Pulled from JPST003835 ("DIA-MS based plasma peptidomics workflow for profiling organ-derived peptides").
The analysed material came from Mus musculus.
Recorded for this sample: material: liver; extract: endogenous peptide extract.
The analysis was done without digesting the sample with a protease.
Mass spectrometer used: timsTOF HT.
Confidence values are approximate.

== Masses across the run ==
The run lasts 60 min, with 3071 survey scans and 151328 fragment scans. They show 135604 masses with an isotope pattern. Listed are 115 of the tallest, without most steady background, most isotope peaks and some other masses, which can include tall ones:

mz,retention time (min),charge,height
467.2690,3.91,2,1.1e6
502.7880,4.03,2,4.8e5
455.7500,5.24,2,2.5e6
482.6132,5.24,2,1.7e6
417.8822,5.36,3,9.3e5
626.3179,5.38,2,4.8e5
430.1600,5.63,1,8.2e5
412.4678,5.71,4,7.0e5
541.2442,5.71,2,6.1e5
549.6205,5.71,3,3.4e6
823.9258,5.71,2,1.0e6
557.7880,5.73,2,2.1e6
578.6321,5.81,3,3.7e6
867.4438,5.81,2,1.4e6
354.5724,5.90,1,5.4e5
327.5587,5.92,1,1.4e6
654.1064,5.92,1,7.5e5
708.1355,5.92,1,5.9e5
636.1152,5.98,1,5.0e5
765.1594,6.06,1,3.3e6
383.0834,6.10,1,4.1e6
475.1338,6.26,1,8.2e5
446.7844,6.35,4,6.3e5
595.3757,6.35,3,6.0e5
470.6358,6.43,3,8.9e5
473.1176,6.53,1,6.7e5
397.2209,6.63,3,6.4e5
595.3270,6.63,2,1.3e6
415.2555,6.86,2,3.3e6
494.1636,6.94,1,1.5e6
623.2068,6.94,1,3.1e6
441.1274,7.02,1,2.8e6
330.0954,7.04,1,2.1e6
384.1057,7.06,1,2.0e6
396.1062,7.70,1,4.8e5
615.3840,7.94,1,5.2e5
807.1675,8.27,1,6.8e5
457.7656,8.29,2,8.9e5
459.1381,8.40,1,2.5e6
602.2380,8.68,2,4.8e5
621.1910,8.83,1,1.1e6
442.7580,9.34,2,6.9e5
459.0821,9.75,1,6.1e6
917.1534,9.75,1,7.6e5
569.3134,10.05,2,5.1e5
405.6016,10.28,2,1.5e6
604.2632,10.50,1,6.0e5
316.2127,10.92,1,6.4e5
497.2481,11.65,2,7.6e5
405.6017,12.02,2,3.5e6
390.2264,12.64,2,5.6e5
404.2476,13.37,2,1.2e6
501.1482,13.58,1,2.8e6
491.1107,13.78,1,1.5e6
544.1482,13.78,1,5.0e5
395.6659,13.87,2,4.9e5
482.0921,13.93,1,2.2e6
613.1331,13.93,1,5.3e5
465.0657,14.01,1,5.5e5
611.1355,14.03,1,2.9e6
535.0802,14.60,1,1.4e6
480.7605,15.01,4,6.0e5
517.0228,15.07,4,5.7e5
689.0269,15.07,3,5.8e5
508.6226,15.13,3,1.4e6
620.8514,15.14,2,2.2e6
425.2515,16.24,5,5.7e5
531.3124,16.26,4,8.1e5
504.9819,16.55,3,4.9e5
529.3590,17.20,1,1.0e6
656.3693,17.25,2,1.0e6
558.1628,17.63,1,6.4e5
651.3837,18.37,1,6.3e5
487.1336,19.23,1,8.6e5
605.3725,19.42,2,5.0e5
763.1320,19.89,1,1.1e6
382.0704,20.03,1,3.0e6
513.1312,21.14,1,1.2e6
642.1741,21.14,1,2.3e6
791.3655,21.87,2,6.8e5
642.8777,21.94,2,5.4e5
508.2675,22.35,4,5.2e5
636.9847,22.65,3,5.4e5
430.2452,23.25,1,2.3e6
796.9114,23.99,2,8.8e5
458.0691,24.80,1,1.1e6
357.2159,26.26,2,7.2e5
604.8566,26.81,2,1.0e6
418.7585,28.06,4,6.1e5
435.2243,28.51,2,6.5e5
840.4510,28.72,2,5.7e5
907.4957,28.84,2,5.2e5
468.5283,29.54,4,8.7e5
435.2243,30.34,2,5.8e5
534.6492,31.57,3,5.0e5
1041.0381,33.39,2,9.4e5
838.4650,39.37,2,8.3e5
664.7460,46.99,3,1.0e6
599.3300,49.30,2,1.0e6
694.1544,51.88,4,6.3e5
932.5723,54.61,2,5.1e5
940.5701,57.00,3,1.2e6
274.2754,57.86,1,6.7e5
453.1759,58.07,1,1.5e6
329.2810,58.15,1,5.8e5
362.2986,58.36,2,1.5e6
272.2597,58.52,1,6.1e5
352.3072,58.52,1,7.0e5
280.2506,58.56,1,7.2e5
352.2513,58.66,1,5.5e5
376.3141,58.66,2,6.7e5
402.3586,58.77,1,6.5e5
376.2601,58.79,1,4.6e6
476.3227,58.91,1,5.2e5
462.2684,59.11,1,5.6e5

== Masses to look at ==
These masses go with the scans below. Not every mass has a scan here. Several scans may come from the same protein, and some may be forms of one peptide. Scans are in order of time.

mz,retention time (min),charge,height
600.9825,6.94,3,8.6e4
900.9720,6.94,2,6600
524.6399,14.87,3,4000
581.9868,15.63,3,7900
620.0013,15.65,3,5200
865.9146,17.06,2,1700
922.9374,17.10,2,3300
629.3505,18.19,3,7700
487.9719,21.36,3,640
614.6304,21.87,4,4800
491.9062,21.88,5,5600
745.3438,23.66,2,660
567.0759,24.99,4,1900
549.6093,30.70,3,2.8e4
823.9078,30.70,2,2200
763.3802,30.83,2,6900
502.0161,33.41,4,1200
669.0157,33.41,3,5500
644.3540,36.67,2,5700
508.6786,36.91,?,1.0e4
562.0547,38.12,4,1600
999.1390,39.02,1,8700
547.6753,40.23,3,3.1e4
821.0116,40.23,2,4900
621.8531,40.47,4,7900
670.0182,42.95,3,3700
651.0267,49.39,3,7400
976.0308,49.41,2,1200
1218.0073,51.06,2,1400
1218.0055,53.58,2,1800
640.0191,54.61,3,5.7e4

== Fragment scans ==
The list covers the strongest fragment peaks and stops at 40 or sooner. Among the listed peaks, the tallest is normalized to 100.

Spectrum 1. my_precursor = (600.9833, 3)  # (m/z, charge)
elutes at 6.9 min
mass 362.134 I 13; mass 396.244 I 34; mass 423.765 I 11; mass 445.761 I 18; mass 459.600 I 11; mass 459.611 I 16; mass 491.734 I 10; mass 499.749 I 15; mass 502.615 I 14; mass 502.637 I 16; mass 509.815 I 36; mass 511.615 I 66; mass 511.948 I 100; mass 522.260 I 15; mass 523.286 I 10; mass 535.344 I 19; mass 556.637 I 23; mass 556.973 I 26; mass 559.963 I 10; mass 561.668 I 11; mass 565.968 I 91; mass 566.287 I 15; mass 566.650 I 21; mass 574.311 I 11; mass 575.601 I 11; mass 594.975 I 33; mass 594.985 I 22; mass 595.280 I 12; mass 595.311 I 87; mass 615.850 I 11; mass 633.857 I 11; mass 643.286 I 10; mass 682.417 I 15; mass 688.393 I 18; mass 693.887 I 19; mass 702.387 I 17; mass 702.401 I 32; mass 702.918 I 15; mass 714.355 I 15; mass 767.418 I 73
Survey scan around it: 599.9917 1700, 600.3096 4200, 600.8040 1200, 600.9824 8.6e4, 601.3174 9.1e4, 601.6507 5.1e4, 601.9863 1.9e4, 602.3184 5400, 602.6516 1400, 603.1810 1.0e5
Explained peaks: y8++ 491.73, b4 535.34, b5 682.42, b7++ 445.76, b8++ 509.82, b10++ 633.86, b11++ 702.39, b11-NH3++ 693.89, precursor-H2O+++ 594.98, precursor-NH3+++ 595.31
Peptide candidates:
1. KLRHFHAKFTHEYS - 99%

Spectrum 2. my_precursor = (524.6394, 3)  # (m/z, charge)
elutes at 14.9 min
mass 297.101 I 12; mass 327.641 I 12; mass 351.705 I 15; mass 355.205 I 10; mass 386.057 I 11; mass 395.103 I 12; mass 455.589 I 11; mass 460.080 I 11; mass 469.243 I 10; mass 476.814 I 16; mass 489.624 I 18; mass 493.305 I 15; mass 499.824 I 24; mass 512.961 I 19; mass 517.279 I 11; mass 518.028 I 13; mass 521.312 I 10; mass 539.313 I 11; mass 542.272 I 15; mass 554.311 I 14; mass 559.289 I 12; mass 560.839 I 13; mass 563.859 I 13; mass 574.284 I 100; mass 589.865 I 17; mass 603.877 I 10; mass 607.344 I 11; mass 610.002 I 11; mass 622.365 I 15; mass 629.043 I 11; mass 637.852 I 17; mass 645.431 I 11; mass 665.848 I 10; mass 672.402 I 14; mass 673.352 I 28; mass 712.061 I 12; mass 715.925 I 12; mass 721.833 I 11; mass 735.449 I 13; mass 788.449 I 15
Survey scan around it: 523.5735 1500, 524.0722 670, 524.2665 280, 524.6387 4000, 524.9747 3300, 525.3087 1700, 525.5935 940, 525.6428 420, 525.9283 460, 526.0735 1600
Explained peaks: y5 574.28, y6 673.35, y12++ 672.40, b9++ 499.82, b5-H2O 539.31, PEKN internal 469.24
Peptide candidates:
1. EVKTVTIKVPEKNS - 60%

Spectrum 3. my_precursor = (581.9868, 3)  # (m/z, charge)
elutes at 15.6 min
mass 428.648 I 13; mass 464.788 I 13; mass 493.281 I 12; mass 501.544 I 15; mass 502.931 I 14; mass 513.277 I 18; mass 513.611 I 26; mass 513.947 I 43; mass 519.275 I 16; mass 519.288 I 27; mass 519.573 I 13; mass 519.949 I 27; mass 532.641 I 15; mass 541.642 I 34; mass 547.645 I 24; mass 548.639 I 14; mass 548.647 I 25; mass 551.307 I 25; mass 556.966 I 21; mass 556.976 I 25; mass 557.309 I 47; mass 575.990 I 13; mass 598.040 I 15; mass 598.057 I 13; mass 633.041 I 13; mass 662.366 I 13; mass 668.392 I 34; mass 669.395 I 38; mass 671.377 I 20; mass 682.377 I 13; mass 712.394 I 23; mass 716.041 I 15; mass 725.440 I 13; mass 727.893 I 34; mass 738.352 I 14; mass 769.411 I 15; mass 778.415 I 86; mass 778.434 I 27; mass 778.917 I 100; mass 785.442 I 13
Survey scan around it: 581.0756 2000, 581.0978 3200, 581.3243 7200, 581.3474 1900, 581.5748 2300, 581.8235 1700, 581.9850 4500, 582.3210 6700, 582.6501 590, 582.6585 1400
Explained peaks: y14++ 785.44, b9++ 464.79, b13++ 727.89, b14++ 778.42, b14-H2O++ 769.41, precursor-H2O+++ 575.99, b14++ M+1 778.92
Peptide candidates:
1. SSIKANAKKPWQDTLG - 90%

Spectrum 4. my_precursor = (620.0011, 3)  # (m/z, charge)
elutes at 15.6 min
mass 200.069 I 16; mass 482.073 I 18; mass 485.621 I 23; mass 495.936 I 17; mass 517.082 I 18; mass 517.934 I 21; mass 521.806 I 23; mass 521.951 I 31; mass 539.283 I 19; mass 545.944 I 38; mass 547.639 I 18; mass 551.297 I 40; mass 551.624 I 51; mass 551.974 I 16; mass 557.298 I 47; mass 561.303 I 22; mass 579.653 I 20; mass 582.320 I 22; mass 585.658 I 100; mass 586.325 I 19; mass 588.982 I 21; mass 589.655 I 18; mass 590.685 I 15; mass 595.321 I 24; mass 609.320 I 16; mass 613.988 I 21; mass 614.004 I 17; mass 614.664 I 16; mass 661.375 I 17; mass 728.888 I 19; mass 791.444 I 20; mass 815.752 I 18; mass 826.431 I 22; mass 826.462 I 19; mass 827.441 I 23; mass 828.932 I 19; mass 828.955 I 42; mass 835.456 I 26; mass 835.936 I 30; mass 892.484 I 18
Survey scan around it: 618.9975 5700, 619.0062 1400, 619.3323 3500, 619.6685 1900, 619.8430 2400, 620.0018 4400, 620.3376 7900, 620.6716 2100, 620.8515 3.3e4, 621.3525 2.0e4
Explained peaks: y13++ 728.89, y15++ 828.96, b10++ 521.81, b15-H2O++ 826.43, precursor-H2O+++ 613.99
Peptide candidates:
1. NSSIKANAKKPWQDTLG - 60%

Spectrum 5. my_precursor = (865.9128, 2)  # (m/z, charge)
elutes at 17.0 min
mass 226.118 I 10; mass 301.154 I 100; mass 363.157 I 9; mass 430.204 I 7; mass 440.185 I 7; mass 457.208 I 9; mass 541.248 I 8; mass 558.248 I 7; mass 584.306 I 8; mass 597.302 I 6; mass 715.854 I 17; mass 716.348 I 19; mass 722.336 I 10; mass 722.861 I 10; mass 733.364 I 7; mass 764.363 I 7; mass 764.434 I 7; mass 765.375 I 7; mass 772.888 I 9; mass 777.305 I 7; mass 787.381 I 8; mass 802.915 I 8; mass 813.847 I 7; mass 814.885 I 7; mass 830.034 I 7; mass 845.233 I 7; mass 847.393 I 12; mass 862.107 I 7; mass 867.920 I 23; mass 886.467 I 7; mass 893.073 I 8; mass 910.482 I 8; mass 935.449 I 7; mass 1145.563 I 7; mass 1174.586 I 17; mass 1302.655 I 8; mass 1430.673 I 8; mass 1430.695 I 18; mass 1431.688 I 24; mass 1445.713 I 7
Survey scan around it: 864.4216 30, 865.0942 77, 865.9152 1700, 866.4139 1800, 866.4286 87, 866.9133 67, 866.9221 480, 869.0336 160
Explained peaks: y3 301.15, y5 558.25, y8 935.45, b6 584.31, b13 1430.67, b13++ 715.85, b14++ 764.36
Peptide candidates:
1. SAEPAKPDITYQEPQG - 90%

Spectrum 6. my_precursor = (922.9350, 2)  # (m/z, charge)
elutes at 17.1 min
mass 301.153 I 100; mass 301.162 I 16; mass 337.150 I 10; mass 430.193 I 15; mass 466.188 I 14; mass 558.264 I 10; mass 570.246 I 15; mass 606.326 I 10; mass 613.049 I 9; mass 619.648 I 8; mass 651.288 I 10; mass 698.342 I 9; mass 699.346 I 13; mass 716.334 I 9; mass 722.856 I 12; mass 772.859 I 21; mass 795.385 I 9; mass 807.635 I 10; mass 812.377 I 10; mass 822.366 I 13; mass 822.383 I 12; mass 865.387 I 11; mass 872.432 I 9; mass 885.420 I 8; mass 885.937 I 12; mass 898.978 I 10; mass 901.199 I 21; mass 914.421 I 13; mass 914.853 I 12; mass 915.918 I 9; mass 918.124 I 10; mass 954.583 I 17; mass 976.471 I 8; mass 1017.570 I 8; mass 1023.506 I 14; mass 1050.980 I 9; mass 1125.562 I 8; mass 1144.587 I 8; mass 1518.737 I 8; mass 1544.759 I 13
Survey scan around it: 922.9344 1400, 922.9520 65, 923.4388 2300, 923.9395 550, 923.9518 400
Compared with scan 5, the neutral mass is about 114.04 Da heavier. The peaks in common include scan 5's y3. Moved by the same mass, divided by the ion's charge: scan 5's b6 to 698.34 (b8 here), b13++ to 772.86 (b15++ here).
Explained peaks: y3 301.15, y4 430.19, y7 822.37, b7 570.25, b8 698.34, b9 795.39, b11 1023.51, b15++ 772.86, b17++ 885.42, b14-H2O++ 699.35, b16-H2O++ 812.38, precursor-NH3++ 914.42
Peptide candidates:
1. GGSAEPAKPDITYQEPQG - 90%

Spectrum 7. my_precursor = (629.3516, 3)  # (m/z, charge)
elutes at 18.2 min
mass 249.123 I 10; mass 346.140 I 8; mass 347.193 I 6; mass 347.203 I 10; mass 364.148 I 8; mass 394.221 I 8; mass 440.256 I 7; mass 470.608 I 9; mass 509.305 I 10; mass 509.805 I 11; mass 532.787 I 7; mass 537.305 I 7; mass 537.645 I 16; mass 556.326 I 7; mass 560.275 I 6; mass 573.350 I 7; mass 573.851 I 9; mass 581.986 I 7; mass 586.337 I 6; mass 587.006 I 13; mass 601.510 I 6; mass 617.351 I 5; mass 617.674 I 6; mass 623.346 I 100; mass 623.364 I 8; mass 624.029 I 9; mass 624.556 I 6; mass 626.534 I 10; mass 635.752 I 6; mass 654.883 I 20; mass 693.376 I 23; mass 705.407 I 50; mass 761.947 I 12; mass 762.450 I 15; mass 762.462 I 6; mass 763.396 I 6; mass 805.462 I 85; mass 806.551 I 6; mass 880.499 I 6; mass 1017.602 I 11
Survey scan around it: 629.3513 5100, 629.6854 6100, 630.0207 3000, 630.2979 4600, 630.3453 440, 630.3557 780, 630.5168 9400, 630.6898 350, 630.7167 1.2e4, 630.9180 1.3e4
Explained peaks: y6 556.33, y7 693.38, y7++ 347.19, y10 1017.60, y10++ 509.31, y11++ 573.35, y12++ 654.88, y13++ 705.41, y14++ 761.95, y15++ 805.46, y16+++ 586.34, b3 364.15, b3-H2O 346.14, b5-H2O 560.28, a2 249.12, precursor-H2O+++ 623.35, y10++ M+1 509.81, y11++ M+1 573.85, y14++ M+1 762.45
Peptide candidates:
1. EFSITYKPVKHGRPGIG - 99%

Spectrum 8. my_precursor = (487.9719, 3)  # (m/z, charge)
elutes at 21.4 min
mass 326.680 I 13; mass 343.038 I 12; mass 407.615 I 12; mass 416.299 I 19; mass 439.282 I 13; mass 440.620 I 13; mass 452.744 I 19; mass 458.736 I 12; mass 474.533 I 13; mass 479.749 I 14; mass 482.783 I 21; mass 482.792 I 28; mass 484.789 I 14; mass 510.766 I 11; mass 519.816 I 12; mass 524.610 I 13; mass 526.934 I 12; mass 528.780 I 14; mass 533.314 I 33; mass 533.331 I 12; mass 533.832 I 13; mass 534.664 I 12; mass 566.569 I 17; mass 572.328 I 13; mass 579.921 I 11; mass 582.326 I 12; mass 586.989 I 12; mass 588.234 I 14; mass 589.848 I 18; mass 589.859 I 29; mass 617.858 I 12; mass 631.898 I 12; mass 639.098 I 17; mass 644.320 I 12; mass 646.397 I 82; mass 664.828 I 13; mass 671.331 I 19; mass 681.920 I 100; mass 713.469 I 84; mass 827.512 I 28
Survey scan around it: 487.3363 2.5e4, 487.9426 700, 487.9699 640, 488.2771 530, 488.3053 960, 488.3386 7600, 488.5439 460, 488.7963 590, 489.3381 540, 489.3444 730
Explained peaks: y3 416.30, y6 713.47, y7 827.51, y8++ 482.79, y9++ 533.31, y10++ 589.86, y11++ 646.40, y12++ 681.92
Peptide candidates:
1. VALLTHNPSLLRK - 99%

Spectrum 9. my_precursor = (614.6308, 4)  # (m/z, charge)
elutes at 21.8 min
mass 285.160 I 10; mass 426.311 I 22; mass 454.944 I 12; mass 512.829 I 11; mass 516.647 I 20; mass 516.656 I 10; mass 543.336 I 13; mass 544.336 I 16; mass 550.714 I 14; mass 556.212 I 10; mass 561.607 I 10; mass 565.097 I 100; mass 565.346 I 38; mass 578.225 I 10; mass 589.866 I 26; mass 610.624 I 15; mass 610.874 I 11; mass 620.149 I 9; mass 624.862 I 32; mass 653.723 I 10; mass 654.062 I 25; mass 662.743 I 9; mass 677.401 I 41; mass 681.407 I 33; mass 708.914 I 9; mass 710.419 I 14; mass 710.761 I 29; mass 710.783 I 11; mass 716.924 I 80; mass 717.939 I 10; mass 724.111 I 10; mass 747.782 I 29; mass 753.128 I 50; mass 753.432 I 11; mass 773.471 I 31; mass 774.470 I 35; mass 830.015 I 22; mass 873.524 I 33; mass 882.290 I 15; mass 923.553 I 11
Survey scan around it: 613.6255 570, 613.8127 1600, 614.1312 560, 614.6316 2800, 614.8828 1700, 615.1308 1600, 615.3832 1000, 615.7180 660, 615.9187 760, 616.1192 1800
Explained peaks: y9++ 543.34, y10++ 624.86, y11++ 681.41, y12++ 716.92, y13++ 773.47, y14++ 830.02, y15++ 873.52, y17+++ 653.72, y18+++ 677.40, y19+++ 710.42, y20+++ 753.13, y20++++ 565.10, y21++++ 589.87, b4 426.31, y20++++ M+1 565.35
Peptide candidates:
1. VVKVANVSLLALYKGKKERPRS - 99%

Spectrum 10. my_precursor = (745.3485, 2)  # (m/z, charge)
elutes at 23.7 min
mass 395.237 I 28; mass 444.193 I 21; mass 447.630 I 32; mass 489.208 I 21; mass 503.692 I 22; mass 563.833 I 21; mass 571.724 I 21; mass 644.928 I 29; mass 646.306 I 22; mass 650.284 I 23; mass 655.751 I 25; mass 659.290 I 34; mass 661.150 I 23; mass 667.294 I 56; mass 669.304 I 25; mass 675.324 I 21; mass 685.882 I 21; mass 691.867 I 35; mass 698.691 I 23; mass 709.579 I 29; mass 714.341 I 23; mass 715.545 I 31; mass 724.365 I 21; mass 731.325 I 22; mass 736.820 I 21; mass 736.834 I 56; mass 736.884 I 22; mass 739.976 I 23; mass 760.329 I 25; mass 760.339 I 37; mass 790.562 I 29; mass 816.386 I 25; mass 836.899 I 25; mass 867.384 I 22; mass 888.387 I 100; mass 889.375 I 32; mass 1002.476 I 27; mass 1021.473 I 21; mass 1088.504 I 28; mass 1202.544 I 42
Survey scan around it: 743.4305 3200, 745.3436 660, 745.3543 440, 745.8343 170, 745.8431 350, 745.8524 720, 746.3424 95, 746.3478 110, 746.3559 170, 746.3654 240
Explained peaks: y6 760.33, y7 888.39, y9 1088.50, y10 1202.54, y11++ 667.29, b5 489.21, precursor-NH3++ 736.83
Peptide candidates:
1. GVMNSLQDRYGSY - 99%

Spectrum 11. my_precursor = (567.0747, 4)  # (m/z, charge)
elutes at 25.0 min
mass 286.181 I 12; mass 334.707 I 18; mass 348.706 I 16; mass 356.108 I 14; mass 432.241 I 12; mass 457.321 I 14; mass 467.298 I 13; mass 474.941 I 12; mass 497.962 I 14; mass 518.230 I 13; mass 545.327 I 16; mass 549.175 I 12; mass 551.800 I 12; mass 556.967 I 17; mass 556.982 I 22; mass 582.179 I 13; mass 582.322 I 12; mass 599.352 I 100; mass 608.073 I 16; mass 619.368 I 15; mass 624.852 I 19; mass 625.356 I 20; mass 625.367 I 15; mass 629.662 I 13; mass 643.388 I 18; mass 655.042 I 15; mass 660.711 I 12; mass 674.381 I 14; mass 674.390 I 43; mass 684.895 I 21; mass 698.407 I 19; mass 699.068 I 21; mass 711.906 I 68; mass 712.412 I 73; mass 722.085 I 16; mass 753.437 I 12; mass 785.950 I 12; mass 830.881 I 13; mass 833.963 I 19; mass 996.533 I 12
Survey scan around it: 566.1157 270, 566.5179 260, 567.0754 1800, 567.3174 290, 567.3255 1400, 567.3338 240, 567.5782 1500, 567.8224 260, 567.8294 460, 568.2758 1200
Explained peaks: y4 432.24, y5 545.33, y12++ 619.37, y15++ 711.91, y15+++ 474.94, y17++ 833.96, y20+++ 660.71, y21+++ 698.41, y22+++ 722.09, b3 286.18, b6 599.35, b7++ 348.71, b20+++ 655.04, y14-H2O++ 674.39, b5-H2O 467.30, b6-NH3 582.32, y15++ M+1 712.41
Peptide candidates:
1. TALKANPFGGASHAKGIVLEKVG - 90%

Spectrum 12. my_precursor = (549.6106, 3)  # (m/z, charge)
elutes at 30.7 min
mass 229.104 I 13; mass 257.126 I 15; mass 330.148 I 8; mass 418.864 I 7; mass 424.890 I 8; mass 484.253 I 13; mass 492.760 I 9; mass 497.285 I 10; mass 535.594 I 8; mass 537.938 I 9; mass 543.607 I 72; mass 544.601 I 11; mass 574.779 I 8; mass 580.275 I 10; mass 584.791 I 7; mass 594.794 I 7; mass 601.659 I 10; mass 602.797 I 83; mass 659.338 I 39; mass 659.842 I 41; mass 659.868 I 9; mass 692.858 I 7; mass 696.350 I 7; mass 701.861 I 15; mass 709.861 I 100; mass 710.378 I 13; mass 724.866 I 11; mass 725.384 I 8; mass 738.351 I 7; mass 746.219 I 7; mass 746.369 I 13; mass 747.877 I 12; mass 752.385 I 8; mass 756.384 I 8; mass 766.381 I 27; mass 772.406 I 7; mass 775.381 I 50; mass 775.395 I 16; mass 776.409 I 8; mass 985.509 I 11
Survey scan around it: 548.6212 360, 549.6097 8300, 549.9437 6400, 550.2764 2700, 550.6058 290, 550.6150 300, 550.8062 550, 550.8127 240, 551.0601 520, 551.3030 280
Explained peaks: y2 257.13, y8++ 492.76, y10++ 602.80, y11++ 659.34, y12++ 709.86, y13++ 775.38, b2 229.10, b3 330.15, b13++ 746.37, y13-H2O++ 766.38, precursor-H2O+++ 543.61, y11++ M+1 659.84
Peptide candidates:
1. PMTLGYWNTRGLTH - 99%

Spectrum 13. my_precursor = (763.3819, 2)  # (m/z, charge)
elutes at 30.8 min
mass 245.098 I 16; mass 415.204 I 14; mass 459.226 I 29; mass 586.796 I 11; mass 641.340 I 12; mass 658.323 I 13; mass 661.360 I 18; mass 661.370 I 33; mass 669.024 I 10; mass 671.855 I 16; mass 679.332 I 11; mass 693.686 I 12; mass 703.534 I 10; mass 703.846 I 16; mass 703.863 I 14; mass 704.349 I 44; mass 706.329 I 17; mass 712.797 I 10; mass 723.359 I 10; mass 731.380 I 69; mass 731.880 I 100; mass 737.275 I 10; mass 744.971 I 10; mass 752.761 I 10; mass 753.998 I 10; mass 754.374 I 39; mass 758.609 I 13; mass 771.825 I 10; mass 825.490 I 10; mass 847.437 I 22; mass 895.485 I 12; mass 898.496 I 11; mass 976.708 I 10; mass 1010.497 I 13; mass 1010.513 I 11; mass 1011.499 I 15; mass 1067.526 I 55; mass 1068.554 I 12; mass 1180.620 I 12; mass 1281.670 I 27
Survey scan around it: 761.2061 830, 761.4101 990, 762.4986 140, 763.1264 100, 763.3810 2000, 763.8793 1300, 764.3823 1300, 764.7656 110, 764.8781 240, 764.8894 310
Explained peaks: y6 661.36, y7 847.44, y8 1010.51, y9 1067.53, y10 1180.62, y11 1281.67, y11++ 641.34, b2 245.10, b4 459.23, b12++ 703.85, y12-NH3++ 706.33, precursor-CH4SO++ 731.38, precursor-H2O++ 754.37, precursor-CH4SO++ M+1 731.88
Peptide candidates:
1. PM[Oxidation]TLGYWNTRGLT - 99%

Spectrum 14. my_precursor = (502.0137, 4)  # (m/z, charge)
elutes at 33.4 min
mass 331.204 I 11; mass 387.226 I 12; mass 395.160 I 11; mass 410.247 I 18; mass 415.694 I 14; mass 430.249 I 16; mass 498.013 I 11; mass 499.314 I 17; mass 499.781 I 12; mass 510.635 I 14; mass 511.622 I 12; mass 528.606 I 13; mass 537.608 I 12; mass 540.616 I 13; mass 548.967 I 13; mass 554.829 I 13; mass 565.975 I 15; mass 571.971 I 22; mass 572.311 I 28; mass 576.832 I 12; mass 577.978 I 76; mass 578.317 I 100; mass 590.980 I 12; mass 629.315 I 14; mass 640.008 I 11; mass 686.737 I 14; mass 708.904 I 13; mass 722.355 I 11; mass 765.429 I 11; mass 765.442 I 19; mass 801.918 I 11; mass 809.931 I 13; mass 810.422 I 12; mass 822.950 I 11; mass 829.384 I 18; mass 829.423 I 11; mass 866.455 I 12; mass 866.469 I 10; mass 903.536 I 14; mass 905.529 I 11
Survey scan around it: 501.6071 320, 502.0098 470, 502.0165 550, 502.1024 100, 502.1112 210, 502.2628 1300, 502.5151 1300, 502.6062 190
Explained peaks: y6++ 331.20, y8 903.54, y13++ 765.43, y14++ 822.95, y14+++ 548.97, y15++ 866.46, y15+++ 577.98, y16+++ 640.01, y15+++ M+1 578.32
Peptide candidates:
1. SWSDNWRGIIESKRASL - 90%

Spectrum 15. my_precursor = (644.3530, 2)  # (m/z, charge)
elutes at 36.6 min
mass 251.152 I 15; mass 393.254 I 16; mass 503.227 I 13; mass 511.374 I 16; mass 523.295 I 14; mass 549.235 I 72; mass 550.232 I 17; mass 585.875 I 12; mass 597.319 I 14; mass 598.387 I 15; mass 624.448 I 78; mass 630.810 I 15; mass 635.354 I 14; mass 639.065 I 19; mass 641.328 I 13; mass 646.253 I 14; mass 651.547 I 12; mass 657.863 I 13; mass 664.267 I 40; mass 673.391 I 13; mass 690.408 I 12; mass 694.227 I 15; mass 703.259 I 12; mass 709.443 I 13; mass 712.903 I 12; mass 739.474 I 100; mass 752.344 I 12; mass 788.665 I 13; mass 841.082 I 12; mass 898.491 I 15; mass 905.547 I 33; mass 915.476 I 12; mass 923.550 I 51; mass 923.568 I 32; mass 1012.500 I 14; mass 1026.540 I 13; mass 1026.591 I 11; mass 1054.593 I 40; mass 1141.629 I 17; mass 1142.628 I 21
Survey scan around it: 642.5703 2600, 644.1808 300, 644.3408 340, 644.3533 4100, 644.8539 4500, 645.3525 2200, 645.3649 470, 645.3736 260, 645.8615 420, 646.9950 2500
Explained peaks: y5 549.24, y6 664.27, b6 624.45, b7 739.47, b9 923.55, b10 1054.59, b11 1141.63, y6-H2O 646.25, b9-H2O 905.55, precursor-H2O++ 635.35, b11 M+1 1142.63
Peptide candidates:
1. GVLKLLDPSMSQ - 90%

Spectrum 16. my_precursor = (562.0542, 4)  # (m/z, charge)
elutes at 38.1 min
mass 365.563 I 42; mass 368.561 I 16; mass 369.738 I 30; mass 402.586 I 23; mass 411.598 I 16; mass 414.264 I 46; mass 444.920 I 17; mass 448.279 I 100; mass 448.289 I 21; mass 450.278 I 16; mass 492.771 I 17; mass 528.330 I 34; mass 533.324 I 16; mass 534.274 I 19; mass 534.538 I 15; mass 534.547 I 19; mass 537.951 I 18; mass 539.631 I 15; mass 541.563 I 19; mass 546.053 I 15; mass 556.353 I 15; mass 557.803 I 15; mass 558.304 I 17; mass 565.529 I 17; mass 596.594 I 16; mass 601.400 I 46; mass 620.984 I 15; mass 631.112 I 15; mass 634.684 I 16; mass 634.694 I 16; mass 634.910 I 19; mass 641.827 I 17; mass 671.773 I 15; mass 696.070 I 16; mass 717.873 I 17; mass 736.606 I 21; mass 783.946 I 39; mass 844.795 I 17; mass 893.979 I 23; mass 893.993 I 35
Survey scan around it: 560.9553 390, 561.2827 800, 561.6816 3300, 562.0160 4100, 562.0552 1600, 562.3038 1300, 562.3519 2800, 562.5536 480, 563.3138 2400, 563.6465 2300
Explained peaks: y5 601.40, y6++ 369.74, y13++ 783.95, y15++ 893.99, precursor-CH4SO++++ 546.05, precursor-NH3++++ 557.80
Peptide candidates:
1. PM[Oxidation]TLGYWNTRGLTHSIRLL - 60%

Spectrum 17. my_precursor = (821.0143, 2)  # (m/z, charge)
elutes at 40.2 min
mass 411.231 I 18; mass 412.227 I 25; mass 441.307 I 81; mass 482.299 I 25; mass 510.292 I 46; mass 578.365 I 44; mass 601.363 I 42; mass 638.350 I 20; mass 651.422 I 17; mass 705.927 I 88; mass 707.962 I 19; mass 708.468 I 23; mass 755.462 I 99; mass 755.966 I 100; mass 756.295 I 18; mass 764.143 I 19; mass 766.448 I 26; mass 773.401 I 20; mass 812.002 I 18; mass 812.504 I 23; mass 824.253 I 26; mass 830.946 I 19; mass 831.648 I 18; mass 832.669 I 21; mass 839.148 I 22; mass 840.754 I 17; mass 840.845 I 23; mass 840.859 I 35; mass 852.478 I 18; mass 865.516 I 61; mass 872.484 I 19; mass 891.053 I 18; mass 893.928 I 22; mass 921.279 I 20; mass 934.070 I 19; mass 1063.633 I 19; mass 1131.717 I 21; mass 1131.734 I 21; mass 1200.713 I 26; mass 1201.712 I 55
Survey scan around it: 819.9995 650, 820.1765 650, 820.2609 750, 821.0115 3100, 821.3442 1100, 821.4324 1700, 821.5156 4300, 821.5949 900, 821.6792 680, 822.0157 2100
Explained peaks: y4 441.31, y5 578.37, y10 1131.72, y12++ 651.42, y13++ 707.96, b5 510.29, b6 638.35, b7 766.45, b8 865.52, b11 1200.71, b13++ 705.93, b14++ 755.46, a5 482.30, precursor-H2O++ 812.00, precursor-NH3++ 812.50, y13++ M+1 708.47, b14++ M+1 755.97
Peptide candidates:
1. PELAVQKVVVHPLVL - 99%

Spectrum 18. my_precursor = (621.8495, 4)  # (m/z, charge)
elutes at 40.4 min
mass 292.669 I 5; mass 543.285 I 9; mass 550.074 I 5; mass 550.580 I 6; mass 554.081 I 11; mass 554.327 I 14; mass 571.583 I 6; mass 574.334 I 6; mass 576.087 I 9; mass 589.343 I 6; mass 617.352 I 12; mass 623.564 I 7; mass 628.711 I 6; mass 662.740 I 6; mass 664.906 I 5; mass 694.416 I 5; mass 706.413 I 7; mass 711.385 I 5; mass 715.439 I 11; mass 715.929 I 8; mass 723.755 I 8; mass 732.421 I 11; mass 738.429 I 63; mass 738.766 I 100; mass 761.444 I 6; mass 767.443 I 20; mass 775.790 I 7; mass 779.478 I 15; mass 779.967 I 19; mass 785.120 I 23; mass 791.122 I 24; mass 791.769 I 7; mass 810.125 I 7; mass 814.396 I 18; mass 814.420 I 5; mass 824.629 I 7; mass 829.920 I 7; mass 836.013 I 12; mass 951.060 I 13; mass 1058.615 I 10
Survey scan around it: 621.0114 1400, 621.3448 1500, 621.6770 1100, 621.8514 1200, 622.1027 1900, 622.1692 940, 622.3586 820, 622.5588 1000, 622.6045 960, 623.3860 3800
Explained peaks: y11++ 664.91, y12++ 715.44, y13++ 779.48, y14++ 836.01, y16++ 951.06, y18++ 1058.62, y19+++ 738.43, y20+++ 767.44, y21+++ 791.12, b8 814.40, precursor-H2O++++ 617.35, y19+++ M+1 738.77
Peptide candidates:
1. [Acetyl]-AASPSKTEIQTIFKRLRAIPTN - 90%

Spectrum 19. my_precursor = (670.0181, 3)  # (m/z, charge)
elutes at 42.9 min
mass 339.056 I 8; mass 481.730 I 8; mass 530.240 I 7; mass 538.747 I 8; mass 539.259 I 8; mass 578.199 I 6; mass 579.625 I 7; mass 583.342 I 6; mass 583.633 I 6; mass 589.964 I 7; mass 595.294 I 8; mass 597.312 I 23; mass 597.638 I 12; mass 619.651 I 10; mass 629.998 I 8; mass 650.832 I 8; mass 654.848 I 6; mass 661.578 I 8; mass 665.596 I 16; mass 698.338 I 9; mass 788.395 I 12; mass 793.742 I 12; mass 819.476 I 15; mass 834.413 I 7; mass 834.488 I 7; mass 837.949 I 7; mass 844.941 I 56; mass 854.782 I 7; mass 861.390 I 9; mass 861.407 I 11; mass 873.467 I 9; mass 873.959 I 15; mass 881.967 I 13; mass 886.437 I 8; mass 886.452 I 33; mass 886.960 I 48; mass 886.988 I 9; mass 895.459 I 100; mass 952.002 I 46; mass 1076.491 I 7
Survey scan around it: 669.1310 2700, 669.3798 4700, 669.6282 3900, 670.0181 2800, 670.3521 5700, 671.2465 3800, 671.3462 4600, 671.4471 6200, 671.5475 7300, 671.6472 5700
Explained peaks: y7 819.48, b7 698.34, b8 861.41, b9++ 481.73, b10 1076.49, b10++ 538.75, b11++ 595.29, b14++ 788.40, b15++ 844.94, b16++ 895.46, b17++ 952.00, y16-H2O++ 873.96, b10-NH3++ 530.24, b16-H2O++ 886.45, b16-NH3++ 886.96
Peptide candidates:
1. GWRPGSGYTNIMRVLTIS - 99%

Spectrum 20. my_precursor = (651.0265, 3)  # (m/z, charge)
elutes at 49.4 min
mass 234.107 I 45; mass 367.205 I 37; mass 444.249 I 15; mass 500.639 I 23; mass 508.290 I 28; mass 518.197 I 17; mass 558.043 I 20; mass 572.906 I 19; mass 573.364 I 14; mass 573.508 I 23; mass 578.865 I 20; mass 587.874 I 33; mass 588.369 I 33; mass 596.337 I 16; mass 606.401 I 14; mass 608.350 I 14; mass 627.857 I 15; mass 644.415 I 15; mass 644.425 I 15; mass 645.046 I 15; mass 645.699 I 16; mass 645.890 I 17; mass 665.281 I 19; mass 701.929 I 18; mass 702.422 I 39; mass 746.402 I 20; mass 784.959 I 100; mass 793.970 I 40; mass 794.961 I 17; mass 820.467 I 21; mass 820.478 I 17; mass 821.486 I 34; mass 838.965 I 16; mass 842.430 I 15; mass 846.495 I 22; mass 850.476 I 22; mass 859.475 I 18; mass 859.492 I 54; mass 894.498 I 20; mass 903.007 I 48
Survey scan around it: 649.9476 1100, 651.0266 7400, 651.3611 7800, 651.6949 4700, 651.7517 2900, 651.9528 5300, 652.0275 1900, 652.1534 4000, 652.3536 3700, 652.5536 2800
Explained peaks: y2 234.11, b5 508.29, b9 820.47, b12++ 587.87, b13++ 644.42, b14++ 701.93, b16++ 793.97, b17++ 859.49, b18++ 903.01, y16-NH3++ 838.97, b12-H2O++ 578.87, b16-H2O++ 784.96, b17-H2O++ 850.48, b18-NH3++ 894.50
Peptide candidates:
1. GSLHLVGGVLKLLDPSMSQ - 90%

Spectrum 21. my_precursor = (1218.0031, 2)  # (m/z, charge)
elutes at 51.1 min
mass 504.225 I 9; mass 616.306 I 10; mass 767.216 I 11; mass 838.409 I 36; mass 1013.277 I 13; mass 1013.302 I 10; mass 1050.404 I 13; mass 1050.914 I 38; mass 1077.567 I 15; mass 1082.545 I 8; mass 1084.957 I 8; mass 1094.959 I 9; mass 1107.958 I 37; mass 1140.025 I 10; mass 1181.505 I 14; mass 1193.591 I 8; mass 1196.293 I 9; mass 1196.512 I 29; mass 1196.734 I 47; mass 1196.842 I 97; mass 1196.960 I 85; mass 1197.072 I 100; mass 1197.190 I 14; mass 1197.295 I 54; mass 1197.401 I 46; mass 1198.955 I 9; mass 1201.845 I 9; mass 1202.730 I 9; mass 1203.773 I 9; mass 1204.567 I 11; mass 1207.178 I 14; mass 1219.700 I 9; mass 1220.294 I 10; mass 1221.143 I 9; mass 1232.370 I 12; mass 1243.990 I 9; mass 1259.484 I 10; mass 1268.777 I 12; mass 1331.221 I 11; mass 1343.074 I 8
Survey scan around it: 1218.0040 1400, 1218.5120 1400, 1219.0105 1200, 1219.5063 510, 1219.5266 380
Explained peaks: y7 838.41, b6 767.22, b8 1013.30, b17++ 1050.40
Peptide candidates:
1. [Acetyl]-MEDSM[Oxidation]DMDMSPLRPQNYLFG - 35%
2. [Acetyl]-MEDSMDM[Oxidation]DMSPLRPQNYLFG - 10%
3. [Acetyl]-M[Oxidation]EDSMDMDMSPLRPQNYLFG - 10%
Localization is not certain.

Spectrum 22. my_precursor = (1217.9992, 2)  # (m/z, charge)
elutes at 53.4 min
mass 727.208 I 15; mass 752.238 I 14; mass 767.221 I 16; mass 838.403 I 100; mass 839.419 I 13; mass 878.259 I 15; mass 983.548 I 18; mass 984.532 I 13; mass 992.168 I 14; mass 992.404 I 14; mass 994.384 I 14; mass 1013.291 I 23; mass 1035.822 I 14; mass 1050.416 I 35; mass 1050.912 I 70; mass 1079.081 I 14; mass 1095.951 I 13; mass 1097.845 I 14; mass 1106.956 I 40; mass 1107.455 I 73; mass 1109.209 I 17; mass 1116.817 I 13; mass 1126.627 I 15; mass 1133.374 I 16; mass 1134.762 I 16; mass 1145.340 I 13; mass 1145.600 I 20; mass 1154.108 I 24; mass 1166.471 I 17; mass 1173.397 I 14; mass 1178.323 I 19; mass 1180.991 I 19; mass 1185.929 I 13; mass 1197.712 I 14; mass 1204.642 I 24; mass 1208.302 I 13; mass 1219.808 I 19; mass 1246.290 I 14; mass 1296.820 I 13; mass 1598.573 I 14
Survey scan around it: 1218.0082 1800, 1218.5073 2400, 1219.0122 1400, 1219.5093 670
Explained peaks: y7 838.40, y10 1204.64, b6 767.22, b8 1013.29, b17++ 1050.42, b18++ 1106.96, b17++ M+1 1050.91, b18++ M+1 1107.46
Peptide candidates:
1. [Acetyl]-MEDSM[Oxidation]DMDMSPLRPQNYLFG - 45%
2. [Acetyl]-M[Oxidation]EDSMDMDMSPLRPQNYLFG - 40%
Localization is not certain.

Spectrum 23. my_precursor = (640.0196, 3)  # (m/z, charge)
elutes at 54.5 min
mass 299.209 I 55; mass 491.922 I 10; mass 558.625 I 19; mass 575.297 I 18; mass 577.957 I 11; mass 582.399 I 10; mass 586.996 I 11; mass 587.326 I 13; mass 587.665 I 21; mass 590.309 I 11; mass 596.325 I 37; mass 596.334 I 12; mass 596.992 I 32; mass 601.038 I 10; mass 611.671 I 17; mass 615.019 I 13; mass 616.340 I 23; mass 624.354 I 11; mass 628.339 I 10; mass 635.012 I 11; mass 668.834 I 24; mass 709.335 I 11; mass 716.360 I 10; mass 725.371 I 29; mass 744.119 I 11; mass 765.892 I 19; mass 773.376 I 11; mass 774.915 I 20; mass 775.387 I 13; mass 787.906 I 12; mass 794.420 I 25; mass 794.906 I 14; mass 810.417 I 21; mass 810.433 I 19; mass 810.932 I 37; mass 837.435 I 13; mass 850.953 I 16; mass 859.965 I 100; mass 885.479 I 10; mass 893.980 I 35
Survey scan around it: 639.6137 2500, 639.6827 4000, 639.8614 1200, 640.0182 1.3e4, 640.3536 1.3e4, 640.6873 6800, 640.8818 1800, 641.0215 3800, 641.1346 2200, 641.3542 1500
Explained peaks: y12++ 668.83, y13++ 725.37, y15++ 810.42, y16++ 859.97, b3 299.21, b6 582.40, b11++ 587.33, y13-H2O++ 716.36, y16-H2O++ 850.95
Peptide candidates:
1. KAVGLLDVDVYGPSIPKM[Oxidation] - 30%

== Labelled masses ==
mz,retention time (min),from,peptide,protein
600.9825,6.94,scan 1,KLRHFHAKFTHEYS,Gpt
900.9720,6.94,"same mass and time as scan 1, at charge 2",KLRHFHAKFTHEYS,Gpt
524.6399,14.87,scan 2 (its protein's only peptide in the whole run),EVKTVTIKVPEKNS (uncertain),"Aldh1b1, if the peptide is right (rests on one peptide)"
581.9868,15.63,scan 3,SSIKANAKKPWQDTLG,Oxa1l
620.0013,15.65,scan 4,NSSIKANAKKPWQDTLG (uncertain),"Oxa1l, if the peptide is right"
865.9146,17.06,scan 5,SAEPAKPDITYQEPQG,Chchd2
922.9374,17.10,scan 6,GGSAEPAKPDITYQEPQG,Chchd2
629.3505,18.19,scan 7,EFSITYKPVKHGRPGIG,Rps15
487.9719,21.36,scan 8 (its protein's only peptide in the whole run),VALLTHNPSLLRK,Gbp9 (rests on one peptide)
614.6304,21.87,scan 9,VVKVANVSLLALYKGKKERPRS,Rps23
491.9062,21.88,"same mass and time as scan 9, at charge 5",VVKVANVSLLALYKGKKERPRS,Rps23
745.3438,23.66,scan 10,GVMNSLQDRYGSY,Arfgap2
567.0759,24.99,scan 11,TALKANPFGGASHAKGIVLEKVG,Rps23
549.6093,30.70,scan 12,PMTLGYWNTRGLTH,Gstm3
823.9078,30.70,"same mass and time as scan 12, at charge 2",PMTLGYWNTRGLTH,Gstm3
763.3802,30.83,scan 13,PM[Oxidation]TLGYWNTRGLT,Gstm3
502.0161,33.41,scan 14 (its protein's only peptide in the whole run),SWSDNWRGIIESKRASL,Nt5c (rests on one peptide)
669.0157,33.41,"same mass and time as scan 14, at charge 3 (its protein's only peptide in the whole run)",SWSDNWRGIIESKRASL,Nt5c (rests on one peptide)
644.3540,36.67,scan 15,GVLKLLDPSMSQ,Fpgs
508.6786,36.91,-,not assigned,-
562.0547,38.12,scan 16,PM[Oxidation]TLGYWNTRGLTHSIRLL (uncertain),"Gstm3, if the peptide is right"
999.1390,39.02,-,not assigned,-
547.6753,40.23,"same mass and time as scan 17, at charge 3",PELAVQKVVVHPLVL,Psmd7
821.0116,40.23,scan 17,PELAVQKVVVHPLVL,Psmd7
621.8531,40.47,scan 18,[Acetyl]-AASPSKTEIQTIFKRLRAIPTN,Arfgap2
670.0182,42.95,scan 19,GWRPGSGYTNIMRVLTIS,Pklr
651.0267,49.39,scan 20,GSLHLVGGVLKLLDPSMSQ,Fpgs
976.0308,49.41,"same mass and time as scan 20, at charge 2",GSLHLVGGVLKLLDPSMSQ,Fpgs
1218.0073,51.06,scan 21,[Acetyl]-MEDSM[Oxidation]DMDMSPLRPQNYLFG (only a guess),"Npm1, if the peptide is right"
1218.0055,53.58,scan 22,[Acetyl]-MEDSM[Oxidation]DMDMSPLRPQNYLFG (site uncertain),Npm1
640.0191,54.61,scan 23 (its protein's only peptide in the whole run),KAVGLLDVDVYGPSIPKM[Oxidation] (only a guess),"Nubpl, if the peptide is right (rests on one peptide)"

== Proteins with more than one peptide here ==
- Scans 5 and 6: 2 peptides of Coiled-coil-helix-coiled-coil-helix domain-containing protein 2 (Chchd2, Q9D1L0). These scans cover residues 87-104 of its 153 residues.
- Scans 9 and 11: 2 peptides of Small ribosomal subunit protein uS12 (Rps23, P62267). These scans cover residues 34-56 and 122-143 of its 143 residues.
- Scans 10 and 18: 2 peptides of ADP-ribosylation factor GTPase-activating protein 2 (Arfgap2, Q99K28). These scans cover residues 2-23 and 508-520 of its 520 residues.
- Scans 12 and 13: 2 peptides of Glutathione S-transferase Mu 3 (Gstm3, P19639). These scans cover residues 2-15 of its 218 residues. Scan 16 may belong here too.
- Scans 15 and 20: 2 peptides of Folylpolyglutamate synthase, mitochondrial (Fpgs, P48760). These scans cover residues 569-587 of its 587 residues.